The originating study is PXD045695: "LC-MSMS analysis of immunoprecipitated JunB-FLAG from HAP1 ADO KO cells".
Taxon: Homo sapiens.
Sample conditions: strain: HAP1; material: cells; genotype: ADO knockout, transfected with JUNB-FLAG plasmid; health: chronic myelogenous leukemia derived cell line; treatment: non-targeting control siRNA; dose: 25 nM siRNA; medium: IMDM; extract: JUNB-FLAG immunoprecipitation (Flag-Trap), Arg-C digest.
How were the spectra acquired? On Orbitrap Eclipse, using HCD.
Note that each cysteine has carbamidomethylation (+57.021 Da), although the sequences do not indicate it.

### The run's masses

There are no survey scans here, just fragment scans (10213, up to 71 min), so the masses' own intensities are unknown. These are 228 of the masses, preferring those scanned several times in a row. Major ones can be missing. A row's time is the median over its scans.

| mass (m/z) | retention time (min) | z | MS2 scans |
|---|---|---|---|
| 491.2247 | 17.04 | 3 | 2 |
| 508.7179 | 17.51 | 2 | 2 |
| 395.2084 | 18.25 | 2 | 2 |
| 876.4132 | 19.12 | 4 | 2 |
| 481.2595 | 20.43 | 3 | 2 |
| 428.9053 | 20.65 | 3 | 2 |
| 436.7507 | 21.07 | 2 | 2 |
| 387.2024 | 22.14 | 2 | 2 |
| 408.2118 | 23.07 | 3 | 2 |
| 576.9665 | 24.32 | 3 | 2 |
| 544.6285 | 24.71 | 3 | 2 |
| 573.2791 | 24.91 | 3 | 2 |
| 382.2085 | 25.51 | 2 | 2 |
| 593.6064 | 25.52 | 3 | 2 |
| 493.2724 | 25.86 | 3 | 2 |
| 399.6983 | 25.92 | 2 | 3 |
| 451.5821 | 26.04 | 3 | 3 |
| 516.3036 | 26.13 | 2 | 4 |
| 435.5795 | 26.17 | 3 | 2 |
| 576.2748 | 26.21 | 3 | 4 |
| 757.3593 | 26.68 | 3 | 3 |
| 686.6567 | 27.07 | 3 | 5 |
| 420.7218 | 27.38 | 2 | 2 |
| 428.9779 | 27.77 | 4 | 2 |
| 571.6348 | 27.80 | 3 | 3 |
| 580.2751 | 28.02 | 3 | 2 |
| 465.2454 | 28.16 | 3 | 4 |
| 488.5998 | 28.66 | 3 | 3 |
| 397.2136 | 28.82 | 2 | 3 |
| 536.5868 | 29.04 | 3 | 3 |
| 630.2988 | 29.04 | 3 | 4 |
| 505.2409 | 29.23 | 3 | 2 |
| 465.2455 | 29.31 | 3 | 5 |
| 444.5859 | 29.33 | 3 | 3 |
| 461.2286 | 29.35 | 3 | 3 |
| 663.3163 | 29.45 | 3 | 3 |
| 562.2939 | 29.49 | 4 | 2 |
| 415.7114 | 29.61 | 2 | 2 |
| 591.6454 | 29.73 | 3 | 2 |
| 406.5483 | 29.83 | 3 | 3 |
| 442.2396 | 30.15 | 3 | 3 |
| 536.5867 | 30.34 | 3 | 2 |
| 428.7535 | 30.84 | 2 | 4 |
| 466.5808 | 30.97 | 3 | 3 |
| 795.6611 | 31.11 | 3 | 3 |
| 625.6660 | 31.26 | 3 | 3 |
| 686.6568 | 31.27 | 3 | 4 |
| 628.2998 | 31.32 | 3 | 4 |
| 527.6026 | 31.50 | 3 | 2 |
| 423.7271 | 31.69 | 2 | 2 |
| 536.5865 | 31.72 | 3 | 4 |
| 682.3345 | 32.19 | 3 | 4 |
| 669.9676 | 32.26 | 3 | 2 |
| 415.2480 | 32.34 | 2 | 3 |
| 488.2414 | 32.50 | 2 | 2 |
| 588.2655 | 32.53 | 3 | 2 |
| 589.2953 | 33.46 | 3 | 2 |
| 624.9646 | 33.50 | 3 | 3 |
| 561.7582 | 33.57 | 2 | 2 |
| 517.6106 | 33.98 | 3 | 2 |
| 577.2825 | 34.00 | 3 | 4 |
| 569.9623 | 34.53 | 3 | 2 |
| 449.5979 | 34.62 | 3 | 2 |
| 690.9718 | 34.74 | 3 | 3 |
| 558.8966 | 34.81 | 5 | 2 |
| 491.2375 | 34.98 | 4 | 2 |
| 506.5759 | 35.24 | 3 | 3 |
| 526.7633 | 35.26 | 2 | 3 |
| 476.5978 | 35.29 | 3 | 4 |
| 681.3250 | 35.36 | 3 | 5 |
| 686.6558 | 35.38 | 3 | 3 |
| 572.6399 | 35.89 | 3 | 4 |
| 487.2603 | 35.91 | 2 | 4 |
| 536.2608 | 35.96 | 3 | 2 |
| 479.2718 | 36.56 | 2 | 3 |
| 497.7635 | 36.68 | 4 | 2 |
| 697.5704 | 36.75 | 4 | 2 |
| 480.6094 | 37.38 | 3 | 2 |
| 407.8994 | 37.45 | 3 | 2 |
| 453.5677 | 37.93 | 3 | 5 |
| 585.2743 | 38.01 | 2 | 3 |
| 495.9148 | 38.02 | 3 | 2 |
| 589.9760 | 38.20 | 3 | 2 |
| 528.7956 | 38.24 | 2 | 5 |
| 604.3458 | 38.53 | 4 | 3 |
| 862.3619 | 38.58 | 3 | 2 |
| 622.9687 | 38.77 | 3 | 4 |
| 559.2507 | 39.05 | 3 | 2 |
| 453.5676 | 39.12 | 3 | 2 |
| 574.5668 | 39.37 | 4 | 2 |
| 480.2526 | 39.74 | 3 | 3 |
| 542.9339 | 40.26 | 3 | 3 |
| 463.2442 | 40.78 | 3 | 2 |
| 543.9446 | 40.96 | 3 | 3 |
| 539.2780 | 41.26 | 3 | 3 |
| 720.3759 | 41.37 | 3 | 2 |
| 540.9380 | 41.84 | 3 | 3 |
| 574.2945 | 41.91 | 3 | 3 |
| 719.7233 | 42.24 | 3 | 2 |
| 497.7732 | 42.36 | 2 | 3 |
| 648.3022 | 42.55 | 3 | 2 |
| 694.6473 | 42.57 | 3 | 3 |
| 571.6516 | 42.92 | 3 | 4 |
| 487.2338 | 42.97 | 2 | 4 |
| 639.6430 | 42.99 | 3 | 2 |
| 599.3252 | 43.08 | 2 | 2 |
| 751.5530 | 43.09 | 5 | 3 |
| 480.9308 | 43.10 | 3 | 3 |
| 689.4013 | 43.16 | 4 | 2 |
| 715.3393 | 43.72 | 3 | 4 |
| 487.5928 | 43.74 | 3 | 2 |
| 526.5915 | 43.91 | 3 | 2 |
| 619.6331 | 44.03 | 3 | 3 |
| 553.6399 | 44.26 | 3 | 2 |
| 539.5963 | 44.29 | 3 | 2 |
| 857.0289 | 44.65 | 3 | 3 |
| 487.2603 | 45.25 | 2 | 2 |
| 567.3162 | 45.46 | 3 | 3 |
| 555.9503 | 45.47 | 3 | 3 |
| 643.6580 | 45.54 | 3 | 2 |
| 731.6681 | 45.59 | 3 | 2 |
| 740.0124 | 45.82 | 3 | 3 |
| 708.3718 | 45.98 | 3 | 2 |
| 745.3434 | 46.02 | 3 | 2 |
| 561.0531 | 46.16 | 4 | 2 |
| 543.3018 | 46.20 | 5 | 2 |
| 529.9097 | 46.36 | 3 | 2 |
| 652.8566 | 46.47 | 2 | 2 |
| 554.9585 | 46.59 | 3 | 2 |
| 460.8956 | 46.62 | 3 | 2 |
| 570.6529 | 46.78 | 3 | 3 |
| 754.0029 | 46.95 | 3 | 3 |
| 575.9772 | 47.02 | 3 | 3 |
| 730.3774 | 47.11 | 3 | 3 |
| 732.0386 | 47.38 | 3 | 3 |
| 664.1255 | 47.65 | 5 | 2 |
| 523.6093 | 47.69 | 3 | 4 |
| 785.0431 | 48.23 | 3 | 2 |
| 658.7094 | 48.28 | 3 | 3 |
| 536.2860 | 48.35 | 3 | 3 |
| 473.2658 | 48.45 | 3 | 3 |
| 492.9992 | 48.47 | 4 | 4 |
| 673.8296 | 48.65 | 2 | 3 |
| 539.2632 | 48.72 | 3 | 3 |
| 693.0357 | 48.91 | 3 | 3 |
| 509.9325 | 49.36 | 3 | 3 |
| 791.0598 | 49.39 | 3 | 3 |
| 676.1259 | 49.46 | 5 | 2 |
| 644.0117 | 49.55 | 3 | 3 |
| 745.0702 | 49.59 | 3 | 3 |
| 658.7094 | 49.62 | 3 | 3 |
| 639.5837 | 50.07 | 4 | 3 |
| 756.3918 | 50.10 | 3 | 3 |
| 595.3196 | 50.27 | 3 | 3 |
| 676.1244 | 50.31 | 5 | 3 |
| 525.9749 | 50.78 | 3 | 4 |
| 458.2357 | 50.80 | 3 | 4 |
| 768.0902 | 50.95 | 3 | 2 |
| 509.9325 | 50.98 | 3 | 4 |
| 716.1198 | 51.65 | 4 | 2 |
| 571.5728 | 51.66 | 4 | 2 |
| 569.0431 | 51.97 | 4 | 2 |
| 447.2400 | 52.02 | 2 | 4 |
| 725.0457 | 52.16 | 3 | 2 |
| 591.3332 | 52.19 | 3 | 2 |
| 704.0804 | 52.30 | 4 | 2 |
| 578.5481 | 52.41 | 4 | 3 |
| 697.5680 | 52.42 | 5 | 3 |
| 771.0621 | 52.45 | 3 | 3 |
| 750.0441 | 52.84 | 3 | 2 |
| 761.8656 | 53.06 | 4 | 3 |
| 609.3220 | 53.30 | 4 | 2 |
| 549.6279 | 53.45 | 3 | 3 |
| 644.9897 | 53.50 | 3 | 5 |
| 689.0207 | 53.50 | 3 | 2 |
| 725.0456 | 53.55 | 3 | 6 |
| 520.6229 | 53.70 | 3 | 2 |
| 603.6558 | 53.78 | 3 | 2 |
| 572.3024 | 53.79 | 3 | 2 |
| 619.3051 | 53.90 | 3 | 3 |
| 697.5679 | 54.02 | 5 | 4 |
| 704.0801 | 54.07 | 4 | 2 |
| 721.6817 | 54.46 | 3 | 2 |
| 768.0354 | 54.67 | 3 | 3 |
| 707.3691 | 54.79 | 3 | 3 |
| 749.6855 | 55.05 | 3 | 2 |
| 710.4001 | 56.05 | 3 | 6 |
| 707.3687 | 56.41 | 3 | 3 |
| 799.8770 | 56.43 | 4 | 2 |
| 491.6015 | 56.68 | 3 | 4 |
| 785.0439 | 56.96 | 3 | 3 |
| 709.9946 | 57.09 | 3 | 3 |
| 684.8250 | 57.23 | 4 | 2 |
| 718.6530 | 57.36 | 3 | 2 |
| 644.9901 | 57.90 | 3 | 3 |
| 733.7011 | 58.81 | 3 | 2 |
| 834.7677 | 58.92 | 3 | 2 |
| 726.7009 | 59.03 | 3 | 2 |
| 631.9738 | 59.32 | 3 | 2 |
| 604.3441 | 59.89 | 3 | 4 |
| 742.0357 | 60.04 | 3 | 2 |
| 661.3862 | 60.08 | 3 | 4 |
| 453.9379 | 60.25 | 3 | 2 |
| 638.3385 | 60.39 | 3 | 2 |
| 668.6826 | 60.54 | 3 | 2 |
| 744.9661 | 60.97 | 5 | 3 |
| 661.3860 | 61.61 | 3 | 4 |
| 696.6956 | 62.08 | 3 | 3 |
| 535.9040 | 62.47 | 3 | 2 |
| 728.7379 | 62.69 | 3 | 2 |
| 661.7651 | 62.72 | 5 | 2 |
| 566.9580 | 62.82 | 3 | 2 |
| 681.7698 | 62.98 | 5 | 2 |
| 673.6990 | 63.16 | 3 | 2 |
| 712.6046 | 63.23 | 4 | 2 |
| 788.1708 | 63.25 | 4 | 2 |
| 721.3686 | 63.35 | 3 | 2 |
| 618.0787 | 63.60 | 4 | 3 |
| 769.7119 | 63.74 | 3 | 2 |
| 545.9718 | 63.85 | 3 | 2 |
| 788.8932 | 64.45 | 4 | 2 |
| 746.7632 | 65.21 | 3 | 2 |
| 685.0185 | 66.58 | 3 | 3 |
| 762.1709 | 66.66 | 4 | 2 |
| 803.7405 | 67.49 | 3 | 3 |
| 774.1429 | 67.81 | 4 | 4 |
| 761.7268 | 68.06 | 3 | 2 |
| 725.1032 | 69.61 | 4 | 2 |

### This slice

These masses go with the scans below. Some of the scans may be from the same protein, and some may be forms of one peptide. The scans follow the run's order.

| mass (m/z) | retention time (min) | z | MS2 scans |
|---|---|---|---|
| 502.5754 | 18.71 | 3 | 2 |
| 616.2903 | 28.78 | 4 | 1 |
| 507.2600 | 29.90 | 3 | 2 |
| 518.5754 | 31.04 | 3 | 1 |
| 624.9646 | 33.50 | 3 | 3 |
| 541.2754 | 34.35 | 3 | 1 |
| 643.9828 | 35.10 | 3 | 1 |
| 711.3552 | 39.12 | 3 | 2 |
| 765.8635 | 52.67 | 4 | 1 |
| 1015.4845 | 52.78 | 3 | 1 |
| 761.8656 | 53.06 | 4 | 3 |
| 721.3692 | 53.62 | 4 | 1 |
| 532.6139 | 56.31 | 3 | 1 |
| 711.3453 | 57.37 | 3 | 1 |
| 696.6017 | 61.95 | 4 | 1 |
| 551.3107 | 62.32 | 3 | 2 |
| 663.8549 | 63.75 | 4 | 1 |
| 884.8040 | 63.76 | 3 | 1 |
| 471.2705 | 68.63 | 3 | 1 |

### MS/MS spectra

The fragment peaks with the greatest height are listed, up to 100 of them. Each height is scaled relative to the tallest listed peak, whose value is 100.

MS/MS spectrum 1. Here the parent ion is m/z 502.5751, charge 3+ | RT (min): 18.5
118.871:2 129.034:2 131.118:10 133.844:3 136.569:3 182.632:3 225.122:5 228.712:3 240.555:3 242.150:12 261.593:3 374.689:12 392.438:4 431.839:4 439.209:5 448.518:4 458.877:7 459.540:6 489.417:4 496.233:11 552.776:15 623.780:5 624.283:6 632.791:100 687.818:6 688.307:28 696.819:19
Ion assignments: 632.791 (y11²⁺); 688.307 (y12-NH3²⁺); 696.819 (y12²⁺); 552.776 (y10²⁺); 374.689 (y7²⁺); 242.150 (b2); 496.233 (y9²⁺); 687.818 (y12-H2O²⁺); 624.283 (y11-H2O²⁺ isotope); 623.780 (y11-H2O²⁺); 439.209 (y8²⁺); 225.122 (b2-NH3)
Putative peptide: LQCLNESREGSGR 0.99
From: PITH domain-containing protein 1 (PITHD1, Q9GZP4)

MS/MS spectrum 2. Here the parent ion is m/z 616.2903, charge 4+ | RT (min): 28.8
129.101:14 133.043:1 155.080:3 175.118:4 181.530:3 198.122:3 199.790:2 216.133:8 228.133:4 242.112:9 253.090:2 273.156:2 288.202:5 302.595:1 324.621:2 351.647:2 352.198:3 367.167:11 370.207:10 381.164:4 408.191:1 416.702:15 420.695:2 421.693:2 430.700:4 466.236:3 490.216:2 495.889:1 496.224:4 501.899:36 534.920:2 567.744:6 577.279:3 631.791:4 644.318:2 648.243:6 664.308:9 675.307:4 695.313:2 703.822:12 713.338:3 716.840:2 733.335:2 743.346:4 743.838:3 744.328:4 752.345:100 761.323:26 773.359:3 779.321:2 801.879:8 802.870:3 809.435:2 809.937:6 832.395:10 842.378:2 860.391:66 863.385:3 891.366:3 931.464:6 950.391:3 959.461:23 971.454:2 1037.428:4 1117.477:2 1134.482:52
Ion assignments: 752.345 (y14²⁺); 860.391 (b7); 1134.482 (y10); 501.899 (y14³⁺); 761.323 (b6); 959.461 (b8); 703.822 (y13²⁺); 832.395 (a7); 370.207 (internal PGSK); 664.308 (y5); 242.112 (internal PGS); 216.133 (internal SK); 801.879 (y15²⁺); 931.464 (a8); 648.243 (b5); 567.744 (y10²⁺); 288.202 (y2); 675.307 (y12²⁺); 743.346 (y14-H2O²⁺); 1037.428 (y9); 175.118 (y1); 631.791 (y11²⁺); 430.700 (b7²⁺); 381.164 (b6²⁺); 577.279 (y4); 743.838 (y14-NH3²⁺); 950.391 (y8); 155.080 (internal PG); 198.122 (internal SK-H2O); 273.156 (internal GSK); 842.378 (b7-H2O); 534.920 (y15³⁺); 421.693 (b7-H2O²⁺); 324.621 (b5²⁺); 133.043 (immonium C(cam))
Putative peptide: SECRDLVVPGSKPSGNDSCELR 0.99
From: Dual specificity protein kinase TTK (TTK, P33981)

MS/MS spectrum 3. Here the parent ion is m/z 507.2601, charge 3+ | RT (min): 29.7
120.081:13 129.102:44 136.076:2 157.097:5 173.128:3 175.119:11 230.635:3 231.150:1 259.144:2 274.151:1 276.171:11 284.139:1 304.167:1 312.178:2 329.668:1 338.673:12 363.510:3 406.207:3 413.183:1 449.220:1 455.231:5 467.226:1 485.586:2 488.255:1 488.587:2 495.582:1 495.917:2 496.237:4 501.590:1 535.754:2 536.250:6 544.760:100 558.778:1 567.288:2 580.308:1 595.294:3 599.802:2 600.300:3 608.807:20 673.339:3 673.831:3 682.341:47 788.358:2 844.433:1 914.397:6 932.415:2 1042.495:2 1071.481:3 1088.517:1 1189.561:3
Ion assignments: 544.760 (y8²⁺); 682.341 (y10²⁺); 129.102 (a2); 608.807 (y9²⁺); 120.081 (immonium F); 338.673 (y5²⁺); 175.119 (y1); 276.171 (a3); 536.250 (y8-NH3²⁺); 455.231 (y10³⁺); 157.097 (b2); 496.237 (y7²⁺); 673.831 (y10-NH3²⁺); 406.207 (y9³⁺); 1071.481 (y8-NH3); 600.300 (y9-NH3²⁺); 535.754 (y8-H2O²⁺); 599.802 (y9-H2O²⁺); 488.587 (y11³⁺ isotope); 788.358 (y6-NH3); 274.151 (y4²⁺); 844.433 (b7); 413.183 (internal PWE); 304.167 (b3); 329.668 (y5-H2O²⁺); 284.139 (internal PW); 1088.517 (y8); 501.590 (parent-NH3³⁺); 488.255 (y11³⁺)
Putative peptide: GVFKPWEERTDR 0.99
From: PITH domain-containing protein 1 (PITHD1, Q9GZP4)

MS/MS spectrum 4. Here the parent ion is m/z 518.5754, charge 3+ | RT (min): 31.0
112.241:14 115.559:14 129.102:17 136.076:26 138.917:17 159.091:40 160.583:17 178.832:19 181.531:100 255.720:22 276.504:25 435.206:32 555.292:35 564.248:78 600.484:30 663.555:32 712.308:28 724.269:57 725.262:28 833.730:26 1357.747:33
Ion assignments: 564.248 (y4); 724.269 (y5); 435.206 (y3); 712.308 (y11-NH3²⁺)
Putative peptide: LQKELSMCEMER 0.90
From: Uveal autoantigen with coiled-coil domains and ankyrin repeats (UACA, Q9BZF9)

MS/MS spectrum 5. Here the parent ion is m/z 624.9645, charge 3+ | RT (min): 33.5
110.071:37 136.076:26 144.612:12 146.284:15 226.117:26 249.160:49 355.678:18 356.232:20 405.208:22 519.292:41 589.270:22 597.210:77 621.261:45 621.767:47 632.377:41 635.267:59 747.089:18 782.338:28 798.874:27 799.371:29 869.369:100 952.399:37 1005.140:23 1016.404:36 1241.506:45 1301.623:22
Ion assignments: 869.369 (y7); 635.267 (y5); 249.160 (a2); 621.767 (y10²⁺ isotope); 1241.506 (y10); 621.261 (y10²⁺); 519.292 (b4); 632.377 (b5); 952.399 (y8-CH4SO); 1016.404 (y8); 799.371 (y13²⁺ isotope); 782.338 (y6); 798.874 (y13²⁺); 136.076 (immonium Y); 405.208 (y3); 356.232 (internal KNI)
Putative peptide: LYKNIPQM(ox)SFDDTER 0.99
From: PITH domain-containing protein 1 (PITHD1, Q9GZP4)

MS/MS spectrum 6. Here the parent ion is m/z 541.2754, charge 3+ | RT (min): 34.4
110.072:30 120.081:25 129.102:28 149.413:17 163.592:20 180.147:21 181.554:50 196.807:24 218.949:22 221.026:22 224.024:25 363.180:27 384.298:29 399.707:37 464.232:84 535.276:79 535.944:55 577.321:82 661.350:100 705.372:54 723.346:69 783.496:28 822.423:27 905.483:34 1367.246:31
Ion assignments: 464.232 (y4); 577.321 (y5); 535.276 (parent-H2O³⁺); 705.372 (y6); 363.180 (y3); 120.081 (immonium F)
Putative peptide: QQGEKFAQQITGMR 0.90
From: Ras-related protein Rab-12 (RAB12, Q6IQ22)

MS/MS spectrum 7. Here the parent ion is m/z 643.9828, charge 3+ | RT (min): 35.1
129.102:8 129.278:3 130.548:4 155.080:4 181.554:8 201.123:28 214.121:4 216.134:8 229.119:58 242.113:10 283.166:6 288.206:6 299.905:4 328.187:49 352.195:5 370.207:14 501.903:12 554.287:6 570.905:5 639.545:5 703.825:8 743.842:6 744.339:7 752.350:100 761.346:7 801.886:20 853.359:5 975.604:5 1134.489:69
Compared with scan 2, the neutral mass is about 532.21 Da lighter. The peaks in common include that scan's y2, y10, y13²⁺, y14²⁺ and y15²⁺. Shifted by that mass: scan 2's b6 to 229.119 (b2 here), b7 to 328.187 (b3 here).
Ion assignments: 752.350 (y14²⁺); 1134.489 (y10); 229.119 (b2); 328.187 (b3); 201.123 (a2); 801.886 (y15²⁺); 242.113 (internal PGS); 216.134 (internal SK); 703.825 (y13²⁺); 744.339 (y14-NH3²⁺ isotope); 743.842 (y14-NH3²⁺); 288.206 (y2)
Putative peptide: DLVVPGSKPSGNDSCELR 0.90
From: Dual specificity protein kinase TTK (TTK, P33981)

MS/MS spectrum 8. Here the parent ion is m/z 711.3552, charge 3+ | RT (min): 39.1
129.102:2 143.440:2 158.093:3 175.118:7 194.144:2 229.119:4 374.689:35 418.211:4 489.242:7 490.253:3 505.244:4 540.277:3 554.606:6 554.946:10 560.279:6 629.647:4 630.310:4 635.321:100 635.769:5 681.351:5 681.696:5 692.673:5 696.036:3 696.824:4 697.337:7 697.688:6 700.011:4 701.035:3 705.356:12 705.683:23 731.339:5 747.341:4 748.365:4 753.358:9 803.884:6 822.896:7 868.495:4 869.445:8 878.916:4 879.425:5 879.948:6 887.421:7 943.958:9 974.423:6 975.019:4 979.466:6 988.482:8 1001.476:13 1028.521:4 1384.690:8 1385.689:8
Against scan 1, this peptide measures about 626.34 Da heavier. Recurring here: that scan's y7²⁺ and y12²⁺. Shifted by that mass: that scan's b2 to 868.495 (b7 here).
Ion assignments: 635.321 (y16³⁺); 374.689 (y7²⁺); 705.683 (parent-NH3³⁺); 1001.476 (y17-NH3²⁺); 705.356 (parent-H2O³⁺); 753.358 (y13²⁺); 943.958 (y16-NH3²⁺); 1385.689 (b11 isotope); 1384.690 (b11); 175.118 (y1); 887.421 (y15-NH3²⁺); 822.896 (y14-NH3²⁺); 974.423 (y9-NH3); 979.466 (b17²⁺); 731.339 (y7-NH3); 868.495 (b7); 1028.521 (b8); 696.824 (y12²⁺); 229.119 (b2); 505.244 (y5); 748.365 (y7); 158.093 (y1-NH3)
Putative peptide: IDLERLQCLNESREGSGR 0.90
From: PITH domain-containing protein 1 (PITHD1, Q9GZP4)

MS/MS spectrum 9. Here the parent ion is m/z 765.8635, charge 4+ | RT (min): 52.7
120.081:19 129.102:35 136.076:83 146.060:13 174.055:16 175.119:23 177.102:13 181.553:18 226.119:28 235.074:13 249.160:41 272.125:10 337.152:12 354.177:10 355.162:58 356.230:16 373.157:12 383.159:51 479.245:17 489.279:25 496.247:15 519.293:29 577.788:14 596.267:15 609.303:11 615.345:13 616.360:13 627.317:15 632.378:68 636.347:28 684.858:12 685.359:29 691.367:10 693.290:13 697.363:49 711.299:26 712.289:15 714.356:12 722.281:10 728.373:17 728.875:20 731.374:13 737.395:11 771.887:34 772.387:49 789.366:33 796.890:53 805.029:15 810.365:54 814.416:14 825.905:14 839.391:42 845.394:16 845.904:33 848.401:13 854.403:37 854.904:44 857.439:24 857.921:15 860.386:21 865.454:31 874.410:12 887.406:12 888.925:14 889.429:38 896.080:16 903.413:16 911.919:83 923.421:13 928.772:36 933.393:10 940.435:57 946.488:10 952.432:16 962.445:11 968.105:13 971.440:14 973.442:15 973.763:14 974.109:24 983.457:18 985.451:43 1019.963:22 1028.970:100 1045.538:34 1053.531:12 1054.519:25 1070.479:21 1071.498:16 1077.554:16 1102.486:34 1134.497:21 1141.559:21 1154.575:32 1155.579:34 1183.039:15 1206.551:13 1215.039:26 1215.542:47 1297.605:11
Compared with scan 5, this peptide measures about 1187.55 Da heavier. Shared peaks include scan 5's b4 and b5. Moved by the same mass, divided by the ion's charge: scan 5's y10²⁺ to 1215.039 (y20²⁺ here).
Ion assignments: 1028.970 (y17²⁺); 911.919 (y15²⁺); 136.076 (immonium Y); 632.378 (b5); 810.365 (y20³⁺); 796.890 (y13²⁺); 1215.542 (y20²⁺ isotope); 854.904 (y14²⁺ isotope); 985.451 (y16²⁺); 249.160 (a2); 854.403 (y14²⁺); 928.772 (y23³⁺); 1102.486 (y18²⁺); 865.454 (y7); 519.293 (b4); 636.347 (y5); 1215.039 (y20²⁺); 489.279 (y4); 175.119 (y1); 1019.963 (y17-H2O²⁺); 1070.479 (y18-CH4SO²⁺); 120.081 (immonium F); 983.457 (b16-H2O²⁺); 356.230 (internal KNI); 845.394 (y14-H2O²⁺); 903.413 (y15-NH3²⁺); 1183.039 (y20-CH4SO²⁺); 615.345 (b5-NH3); 373.157 (internal PQM(ox)); 737.395 (y6); 722.281 (internal PQM(ox)SFD)
Putative peptide: LYKNIPQM(ox)SFDDTEREPDQTFSLNR 0.99
From: PITH domain-containing protein 1 (PITHD1, Q9GZP4)

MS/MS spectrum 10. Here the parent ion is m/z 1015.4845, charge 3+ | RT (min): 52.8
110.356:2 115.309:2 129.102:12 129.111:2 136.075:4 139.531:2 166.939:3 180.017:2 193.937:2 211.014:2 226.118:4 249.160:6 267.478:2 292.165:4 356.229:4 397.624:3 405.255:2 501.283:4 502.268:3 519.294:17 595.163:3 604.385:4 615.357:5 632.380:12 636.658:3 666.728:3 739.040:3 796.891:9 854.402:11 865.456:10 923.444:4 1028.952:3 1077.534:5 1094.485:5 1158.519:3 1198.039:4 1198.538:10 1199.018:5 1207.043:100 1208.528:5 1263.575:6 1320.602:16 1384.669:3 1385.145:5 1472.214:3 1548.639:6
Compared with scan 9, the neutral mass is about 15.99 Da lighter. Shared peaks include scan 9's b4, b5, y7, y13²⁺ and y14²⁺. Shifted by that mass, divided by the ion's charge: scan 9's y18²⁺ to 1094.485, y20²⁺ to 1207.043, y23³⁺ to 923.444.
Ion assignments: 1207.043 (y20²⁺); 519.294 (b4); 1320.602 (y22²⁺); 632.380 (b5); 854.402 (y14²⁺); 1198.538 (y20-NH3²⁺); 865.456 (y7); 796.891 (y13²⁺); 1263.575 (y21²⁺); 249.160 (a2); 1077.534 (y9); 1094.485 (y18²⁺); 615.357 (b5-NH3); 136.075 (immonium Y); 226.118 (internal PQ); 604.385 (a5); 501.283 (b4-H2O); 356.229 (internal KNI); 292.165 (internal YK); 1198.039 (y20-H2O²⁺); 923.444 (y23³⁺); 1158.519 (y19²⁺); 1384.669 (y23²⁺); 502.268 (b4-NH3); 405.255 (b3)
Putative peptide: LYKNIPQMSFDDTEREPDQTFSLNR 0.90
From: PITH domain-containing protein 1 (PITHD1, Q9GZP4)

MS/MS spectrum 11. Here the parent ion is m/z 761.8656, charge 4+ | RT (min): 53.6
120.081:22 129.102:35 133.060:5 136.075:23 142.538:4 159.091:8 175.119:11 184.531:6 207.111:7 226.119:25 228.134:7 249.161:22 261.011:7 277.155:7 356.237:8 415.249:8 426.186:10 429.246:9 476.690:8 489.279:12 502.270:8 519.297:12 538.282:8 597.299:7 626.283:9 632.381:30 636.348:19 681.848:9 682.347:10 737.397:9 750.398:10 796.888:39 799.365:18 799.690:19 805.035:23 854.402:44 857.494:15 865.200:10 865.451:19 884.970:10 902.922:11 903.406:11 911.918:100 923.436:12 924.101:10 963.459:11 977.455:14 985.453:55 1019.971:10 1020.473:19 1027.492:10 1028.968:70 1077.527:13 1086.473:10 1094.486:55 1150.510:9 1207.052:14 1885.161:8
Same neutral mass as scan 10, at another charge. The peaks in common include scan 10's b5, y7, y9, y13²⁺, y14²⁺, y18²⁺, y20²⁺ and y23³⁺.
Ion assignments: 911.918 (y15²⁺); 1028.968 (y17²⁺); 985.453 (y16²⁺); 1094.486 (y18²⁺); 854.402 (y14²⁺); 796.888 (y13²⁺); 632.381 (b5); 226.119 (internal PQ); 136.075 (immonium Y); 805.035 (y20³⁺); 120.081 (immonium F); 249.161 (a2); 865.451 (y7); 1020.473 (y17-H2O²⁺ isotope); 636.348 (y5); 857.494 (b7); 1207.052 (y20²⁺); 1077.527 (y9); 923.436 (y23³⁺); 519.297 (b4); 489.279 (y4); 175.119 (y1); 903.406 (y15-NH3²⁺); 963.459 (y8-NH3); 902.922 (y15-H2O²⁺); 682.347 (y11²⁺ isotope); 1019.971 (y17-H2O²⁺); 429.246 (b7²⁺); 681.848 (y11²⁺); 737.397 (y6); 502.270 (b4-NH3); 538.282 (b9²⁺); 277.155 (b2); 228.134 (internal NI)
Putative peptide: LYKNIPQMSFDDTEREPDQTFSLNR 0.99
From: PITH domain-containing protein 1 (PITHD1, Q9GZP4)

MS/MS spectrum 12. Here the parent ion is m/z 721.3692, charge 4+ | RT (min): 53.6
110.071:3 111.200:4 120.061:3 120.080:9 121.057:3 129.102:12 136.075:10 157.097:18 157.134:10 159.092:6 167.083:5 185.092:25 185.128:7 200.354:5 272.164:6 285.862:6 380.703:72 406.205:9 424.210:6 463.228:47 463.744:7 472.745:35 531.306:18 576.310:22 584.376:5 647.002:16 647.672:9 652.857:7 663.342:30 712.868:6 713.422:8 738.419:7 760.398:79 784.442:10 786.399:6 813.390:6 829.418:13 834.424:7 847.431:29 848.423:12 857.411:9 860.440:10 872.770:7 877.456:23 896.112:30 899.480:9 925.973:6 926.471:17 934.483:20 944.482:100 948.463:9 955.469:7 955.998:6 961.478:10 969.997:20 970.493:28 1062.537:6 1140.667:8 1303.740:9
Ion assignments: 944.482 (y10); 760.398 (y8); 380.703 (y8²⁺); 463.228 (y5); 472.745 (y10²⁺); 663.342 (y7); 847.431 (y9); 970.493 (b18²⁺ isotope); 185.092 (internal PS); 877.456 (b16²⁺); 576.310 (y6); 969.997 (b18²⁺); 934.483 (b17²⁺); 157.097 (internal PS-CO); 926.471 (y10-H2O); 647.002 (b18³⁺); 829.418 (y9-H2O); 961.478 (b18-NH3²⁺); 136.075 (immonium Y); 157.134 (a2); 899.480 (b9); 406.205 (y4); 1303.740 (b12); 120.080 (immonium F); 713.422 (b7); 1140.667 (b11); 463.744 (y10-H2O²⁺); 185.128 (b2); 925.973 (b17-NH3²⁺); 272.164 (b3); 584.376 (b6); 167.083 (internal PS-H2O)
Putative peptide: LASIKAEADKIYSFTDNAPSPSIGGSSR 0.99
From: Zinc finger protein 609 (ZNF609, O15014)

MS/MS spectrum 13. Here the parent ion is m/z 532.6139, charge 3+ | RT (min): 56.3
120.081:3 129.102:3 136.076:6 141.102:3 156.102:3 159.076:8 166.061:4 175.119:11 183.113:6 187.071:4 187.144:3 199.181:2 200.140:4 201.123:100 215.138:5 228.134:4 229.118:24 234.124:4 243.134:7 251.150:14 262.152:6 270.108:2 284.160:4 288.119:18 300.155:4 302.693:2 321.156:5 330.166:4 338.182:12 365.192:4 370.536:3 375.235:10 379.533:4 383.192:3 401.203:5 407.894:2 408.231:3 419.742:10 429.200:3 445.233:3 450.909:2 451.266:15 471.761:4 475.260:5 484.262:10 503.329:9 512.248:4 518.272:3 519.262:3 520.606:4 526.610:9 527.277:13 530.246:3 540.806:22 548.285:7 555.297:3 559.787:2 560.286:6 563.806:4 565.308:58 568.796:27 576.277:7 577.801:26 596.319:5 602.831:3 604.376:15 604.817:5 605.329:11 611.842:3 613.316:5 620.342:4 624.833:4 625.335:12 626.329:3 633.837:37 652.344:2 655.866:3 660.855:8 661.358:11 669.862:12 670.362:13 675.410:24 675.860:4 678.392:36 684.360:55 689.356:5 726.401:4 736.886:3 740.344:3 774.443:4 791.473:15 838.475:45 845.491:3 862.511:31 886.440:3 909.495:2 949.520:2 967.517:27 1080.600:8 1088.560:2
Ion assignments: 201.123 (a2); 684.360 (y12²⁺); 838.475 (y7); 633.837 (y11²⁺); 967.517 (y8); 675.410 (y6); 229.118 (b2); 540.806 (y9²⁺); 288.119 (internal TGE); 604.376 (y5); 605.329 (y10²⁺); 175.119 (y1); 419.742 (y7²⁺); 375.235 (y3); 484.262 (y8²⁺); 526.610 (parent-H2O³⁺); 503.329 (y4); 1080.600 (y9); 159.076 (internal TG); 243.134 (internal EL); 262.152 (y2); 136.076 (immonium Y); 596.319 (y10-H2O²⁺); 401.203 (internal LTGE); 475.260 (y8-H2O²⁺); 215.138 (internal LT); 187.071 (internal GE); 330.166 (b3); 300.155 (internal GEL); 624.833 (y11-H2O²⁺); 187.144 (internal LT-CO); 740.344 (b7-H2O); 429.200 (internal GELE); 270.108 (internal TGE-H2O); 302.693 (y5²⁺)
Putative peptide: DLTGELEYATKISR 0.99
From: PITH domain-containing protein 1 (PITHD1, Q9GZP4)
Likely co-fragmented peptide: LHNKPTFSQTIALLNIYR (4+), giving 251.150 (b2); 338.182 (y2); 365.192 (b3); 451.266 (y3); 565.308 (y4); 678.392 (y5); 791.473 (y6); 862.511 (y7)

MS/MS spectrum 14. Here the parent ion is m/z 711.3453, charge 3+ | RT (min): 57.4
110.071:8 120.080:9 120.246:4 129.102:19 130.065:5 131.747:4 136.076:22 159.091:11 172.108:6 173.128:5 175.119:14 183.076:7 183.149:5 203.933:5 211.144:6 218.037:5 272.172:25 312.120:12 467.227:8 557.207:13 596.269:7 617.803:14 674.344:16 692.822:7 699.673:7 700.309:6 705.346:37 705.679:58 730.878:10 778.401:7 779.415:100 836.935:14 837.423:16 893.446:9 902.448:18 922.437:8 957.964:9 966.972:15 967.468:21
Ion assignments: 779.415 (y12²⁺); 705.679 (parent-NH3³⁺); 705.346 (parent-H2O³⁺); 272.172 (y2); 136.076 (immonium Y); 967.468 (y15²⁺ isotope); 902.448 (y14²⁺); 674.344 (y10²⁺); 966.972 (y15²⁺); 836.935 (y13²⁺); 617.803 (y9²⁺); 175.119 (y1); 557.207 (b5-H2O); 312.120 (b3-NH3); 159.091 (immonium W); 730.878 (y11²⁺); 957.964 (y15-H2O²⁺); 893.446 (y14-H2O²⁺); 183.076 (b2-NH3); 172.108 (a2); 211.144 (internal PI); 183.149 (internal PI-CO)
Putative peptide: QAEMDPILWYRQEAEPR 0.99
From: Zinc finger protein 609 (ZNF609, O15014)

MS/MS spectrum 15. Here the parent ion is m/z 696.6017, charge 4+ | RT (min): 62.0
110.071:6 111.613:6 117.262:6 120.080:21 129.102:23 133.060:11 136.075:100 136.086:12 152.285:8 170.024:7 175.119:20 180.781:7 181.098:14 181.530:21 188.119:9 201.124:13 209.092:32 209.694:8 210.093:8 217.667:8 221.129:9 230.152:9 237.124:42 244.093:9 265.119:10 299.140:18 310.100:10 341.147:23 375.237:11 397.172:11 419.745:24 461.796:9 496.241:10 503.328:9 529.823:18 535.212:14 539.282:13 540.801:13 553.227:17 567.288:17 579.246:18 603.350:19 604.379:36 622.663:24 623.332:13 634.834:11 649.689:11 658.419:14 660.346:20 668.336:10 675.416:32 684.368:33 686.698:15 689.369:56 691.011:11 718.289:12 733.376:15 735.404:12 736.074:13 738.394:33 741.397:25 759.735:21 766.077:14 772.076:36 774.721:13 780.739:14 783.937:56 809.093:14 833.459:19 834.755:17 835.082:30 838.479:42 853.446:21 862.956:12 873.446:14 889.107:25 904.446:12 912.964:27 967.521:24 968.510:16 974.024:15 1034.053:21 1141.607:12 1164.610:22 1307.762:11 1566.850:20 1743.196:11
Compared with scan 13, the neutral mass is about 1187.56 Da heavier. The peaks in common include scan 13's y4, y5, y6, y7, y7²⁺, y8, y9²⁺ and y12²⁺.
Ion assignments: 136.075 (immonium Y); 689.369 (y18³⁺); 838.479 (y7); 604.379 (y5); 772.076 (y20³⁺); 738.394 (y19³⁺); 684.368 (y12²⁺); 209.092 (b2-H2O); 675.416 (y6); 419.745 (y7²⁺); 967.521 (y8); 622.663 (y16³⁺); 341.147 (internal PDQ); 120.080 (immonium F); 175.119 (y1); 553.227 (b5-H2O); 540.801 (y9²⁺); 375.237 (y3); 503.328 (y4); 188.119 (y3²⁺); 210.093 (b2-H2O isotope)
Putative peptide: EPDQTFSLNRDLTGELEYATKISR 0.99
From: PITH domain-containing protein 1 (PITHD1, Q9GZP4)

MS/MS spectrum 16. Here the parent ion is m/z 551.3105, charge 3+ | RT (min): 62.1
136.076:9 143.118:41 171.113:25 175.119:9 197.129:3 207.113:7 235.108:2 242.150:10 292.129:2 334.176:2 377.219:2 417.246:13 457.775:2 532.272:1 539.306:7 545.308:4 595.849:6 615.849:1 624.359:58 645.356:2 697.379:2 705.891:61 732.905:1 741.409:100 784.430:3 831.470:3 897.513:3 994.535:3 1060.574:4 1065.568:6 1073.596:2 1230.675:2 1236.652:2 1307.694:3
Ion assignments: 741.409 (y12²⁺); 705.891 (y11²⁺); 624.359 (y10²⁺); 143.118 (a2); 171.113 (b2); 417.246 (y3); 242.150 (b3); 136.076 (immonium Y); 175.119 (y1); 207.113 (internal AY-CO); 539.306 (y8²⁺); 595.849 (y9²⁺); 545.308 (parent-H2O³⁺); 1060.574 (y8-NH3); 897.513 (y7-NH3); 784.430 (y6-NH3); 292.129 (internal AYG); 645.356 (y5); 1230.675 (y10-NH3); 697.379 (y11-NH3²⁺); 457.775 (y7²⁺); 235.108 (internal AY); 334.176 (internal YGL); 532.272 (y4); 615.849 (y10-NH3²⁺)
Putative peptide: GLAYGLYLRIDLER 0.99
From: PITH domain-containing protein 1 (PITHD1, Q9GZP4)

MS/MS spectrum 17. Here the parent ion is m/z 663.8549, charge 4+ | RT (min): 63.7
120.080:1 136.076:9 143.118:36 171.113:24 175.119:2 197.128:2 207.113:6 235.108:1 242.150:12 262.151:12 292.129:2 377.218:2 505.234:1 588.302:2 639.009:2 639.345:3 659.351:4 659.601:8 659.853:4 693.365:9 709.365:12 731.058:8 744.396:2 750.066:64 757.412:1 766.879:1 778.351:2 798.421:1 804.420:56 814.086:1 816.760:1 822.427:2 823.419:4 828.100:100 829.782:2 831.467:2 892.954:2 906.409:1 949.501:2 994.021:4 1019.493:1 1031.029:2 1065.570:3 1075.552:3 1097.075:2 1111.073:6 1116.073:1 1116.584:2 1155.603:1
Compared with scan 16, this peptide measures about 1000.48 Da heavier. The peaks in common include scan 16's b2, b3 and y1.
Ion assignments: 828.100 (y20³⁺); 750.066 (y18³⁺); 804.420 (y19³⁺); 143.118 (a2); 171.113 (b2); 262.151 (y2); 709.365 (y11²⁺); 242.150 (b3); 693.365 (y16³⁺); 136.076 (immonium Y); 731.058 (y17³⁺); 659.601 (parent-NH3⁴⁺); 207.113 (internal AY-CO); 659.853 (parent-NH3⁴⁺ isotope); 823.419 (y13²⁺); 659.351 (parent-H2O⁴⁺); 639.345 (y15³⁺ isotope); 1065.570 (b18-H2O²⁺); 588.302 (y9²⁺); 175.119 (y1); 639.009 (y15³⁺); 1116.584 (y18-NH3²⁺ isotope); 292.129 (internal AYG); 1031.029 (y16-NH3²⁺); 892.954 (y14-NH3²⁺); 949.501 (y15-NH3²⁺); 778.351 (y6); 1019.493 (y8); 766.879 (y12²⁺); 235.108 (internal AY); 1116.073 (y18-NH3²⁺); 505.234 (y4); 906.409 (y7)
Putative peptide: GLAYGLYLRIDLERLQCLNESR 0.99
From: PITH domain-containing protein 1 (PITHD1, Q9GZP4)

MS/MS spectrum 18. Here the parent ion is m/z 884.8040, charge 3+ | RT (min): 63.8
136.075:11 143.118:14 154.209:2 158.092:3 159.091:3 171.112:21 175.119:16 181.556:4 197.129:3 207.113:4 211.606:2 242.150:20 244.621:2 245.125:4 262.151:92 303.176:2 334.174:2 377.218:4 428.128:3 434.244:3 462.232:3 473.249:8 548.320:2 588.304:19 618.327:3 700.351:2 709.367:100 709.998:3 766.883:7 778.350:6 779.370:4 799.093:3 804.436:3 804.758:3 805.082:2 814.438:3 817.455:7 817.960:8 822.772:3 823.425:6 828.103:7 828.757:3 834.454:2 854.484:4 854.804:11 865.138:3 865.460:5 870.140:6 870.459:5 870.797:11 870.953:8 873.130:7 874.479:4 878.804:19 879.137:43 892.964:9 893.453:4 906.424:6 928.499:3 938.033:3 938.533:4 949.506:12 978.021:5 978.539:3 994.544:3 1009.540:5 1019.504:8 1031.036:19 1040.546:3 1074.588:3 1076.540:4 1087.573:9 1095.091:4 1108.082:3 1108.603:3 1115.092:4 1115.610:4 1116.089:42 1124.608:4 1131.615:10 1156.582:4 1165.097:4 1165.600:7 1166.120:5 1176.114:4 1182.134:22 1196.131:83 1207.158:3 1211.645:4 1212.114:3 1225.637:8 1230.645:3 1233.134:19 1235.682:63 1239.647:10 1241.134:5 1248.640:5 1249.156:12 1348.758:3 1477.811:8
Same neutral mass as scan 17, at another charge and at about the same time. Shared peaks include scan 17's y6, y7, y8, y9²⁺, y11²⁺, y12²⁺, y13²⁺ and y20³⁺.
Ion assignments: 709.367 (y11²⁺); 262.151 (y2); 1196.131 (b20²⁺); 1235.682 (b11); 879.137 (parent-NH3³⁺); 1116.089 (y18-NH3²⁺); 171.112 (b2); 242.150 (b3); 878.804 (parent-H2O³⁺); 1031.036 (y16-NH3²⁺); 1233.134 (y20-NH3²⁺); 588.304 (y9²⁺); 175.119 (y1); 143.118 (a2); 949.506 (y15-NH3²⁺); 136.075 (immonium Y); 1131.615 (b19²⁺); 1239.647 (b21²⁺); 1087.573 (y17-NH3²⁺); 892.964 (y14-NH3²⁺); 1019.504 (y8); 817.960 (b14²⁺ isotope); 1477.811 (b13); 817.455 (b14²⁺); 766.883 (y12²⁺); 828.103 (y20³⁺); 906.424 (y7); 823.425 (y13²⁺); 778.350 (y6); 1009.540 (b17-NH3²⁺); 1124.608 (y18²⁺); 938.533 (b16²⁺ isotope); 245.125 (y2-NH3); 1115.610 (y18-H2O²⁺); 158.092 (y1-NH3); 1074.588 (b18²⁺); 1348.758 (b12); 618.327 (y5); 938.033 (b16²⁺); 1230.645 (b21-H2O²⁺); 462.232 (b5); 434.244 (a5); 700.351 (y11-H2O²⁺); 334.174 (internal YGL)
Putative peptide: GLAYGLYLRIDLERLQCLNESR 0.99
From: PITH domain-containing protein 1 (PITHD1, Q9GZP4)

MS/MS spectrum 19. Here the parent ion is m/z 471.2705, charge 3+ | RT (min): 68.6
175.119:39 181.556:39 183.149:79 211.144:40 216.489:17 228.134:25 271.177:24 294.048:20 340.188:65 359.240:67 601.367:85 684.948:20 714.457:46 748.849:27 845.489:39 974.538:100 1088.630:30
Ion assignments: 974.538 (y8); 601.367 (y5); 183.149 (internal PL-CO); 359.240 (y3); 340.188 (internal PLE); 714.457 (y6); 211.144 (internal PL); 845.489 (y7); 175.119 (y1); 228.134 (b3); 271.177 (y2-NH3)
Putative peptide: GAVPLEMLEIALR 0.99
From: Dual specificity protein kinase TTK (TTK, P33981)

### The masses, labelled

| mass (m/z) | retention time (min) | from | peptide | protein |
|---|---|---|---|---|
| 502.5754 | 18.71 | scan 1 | LQCLNESREGSGR | PITHD1 |
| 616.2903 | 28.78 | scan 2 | SECRDLVVPGSKPSGNDSCELR | TTK |
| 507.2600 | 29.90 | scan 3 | GVFKPWEERTDR | PITHD1 |
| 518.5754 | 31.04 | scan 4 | LQKELSMCEMER | UACA |
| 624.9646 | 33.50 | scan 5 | LYKNIPQM(ox)SFDDTER | PITHD1 |
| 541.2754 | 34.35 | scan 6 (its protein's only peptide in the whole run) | QQGEKFAQQITGMR | RAB12 (rests on one peptide) |
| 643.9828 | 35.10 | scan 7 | DLVVPGSKPSGNDSCELR | TTK |
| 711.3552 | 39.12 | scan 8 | IDLERLQCLNESREGSGR | PITHD1 |
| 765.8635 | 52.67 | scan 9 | LYKNIPQM(ox)SFDDTEREPDQTFSLNR | PITHD1 |
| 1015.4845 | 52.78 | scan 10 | LYKNIPQMSFDDTEREPDQTFSLNR | PITHD1 |
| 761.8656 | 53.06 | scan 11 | LYKNIPQMSFDDTEREPDQTFSLNR | PITHD1 |
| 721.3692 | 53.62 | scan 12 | LASIKAEADKIYSFTDNAPSPSIGGSSR | ZNF609 |
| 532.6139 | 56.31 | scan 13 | DLTGELEYATKISR | PITHD1 |
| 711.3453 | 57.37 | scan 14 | QAEMDPILWYRQEAEPR | ZNF609 |
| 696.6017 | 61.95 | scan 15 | EPDQTFSLNRDLTGELEYATKISR | PITHD1 |
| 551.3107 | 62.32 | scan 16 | GLAYGLYLRIDLER | PITHD1 |
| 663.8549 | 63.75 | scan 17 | GLAYGLYLRIDLERLQCLNESR | PITHD1 |
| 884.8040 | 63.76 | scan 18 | GLAYGLYLRIDLERLQCLNESR | PITHD1 |
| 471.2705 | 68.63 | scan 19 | GAVPLEMLEIALR | TTK |

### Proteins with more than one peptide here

- Scans 1, 3, 5, 8, 9, 10, 11, 13, 15, 16, 17 and 18: 9 peptides of PITH domain-containing protein 1 (PITHD1, Q9GZP4). These scans cover residues 26-64 and 107-145 of its 211 residues.
- Scans 2, 7 and 19: 3 peptides of Dual specificity protein kinase TTK (TTK, P33981). These scans cover residues 173-185 and 304-325 of its 857 residues.
- Scans 12 and 14: 2 peptides of Zinc finger protein 609 (ZNF609, O15014). These scans cover residues 785-812 and 1123-1139 of its 1411 residues.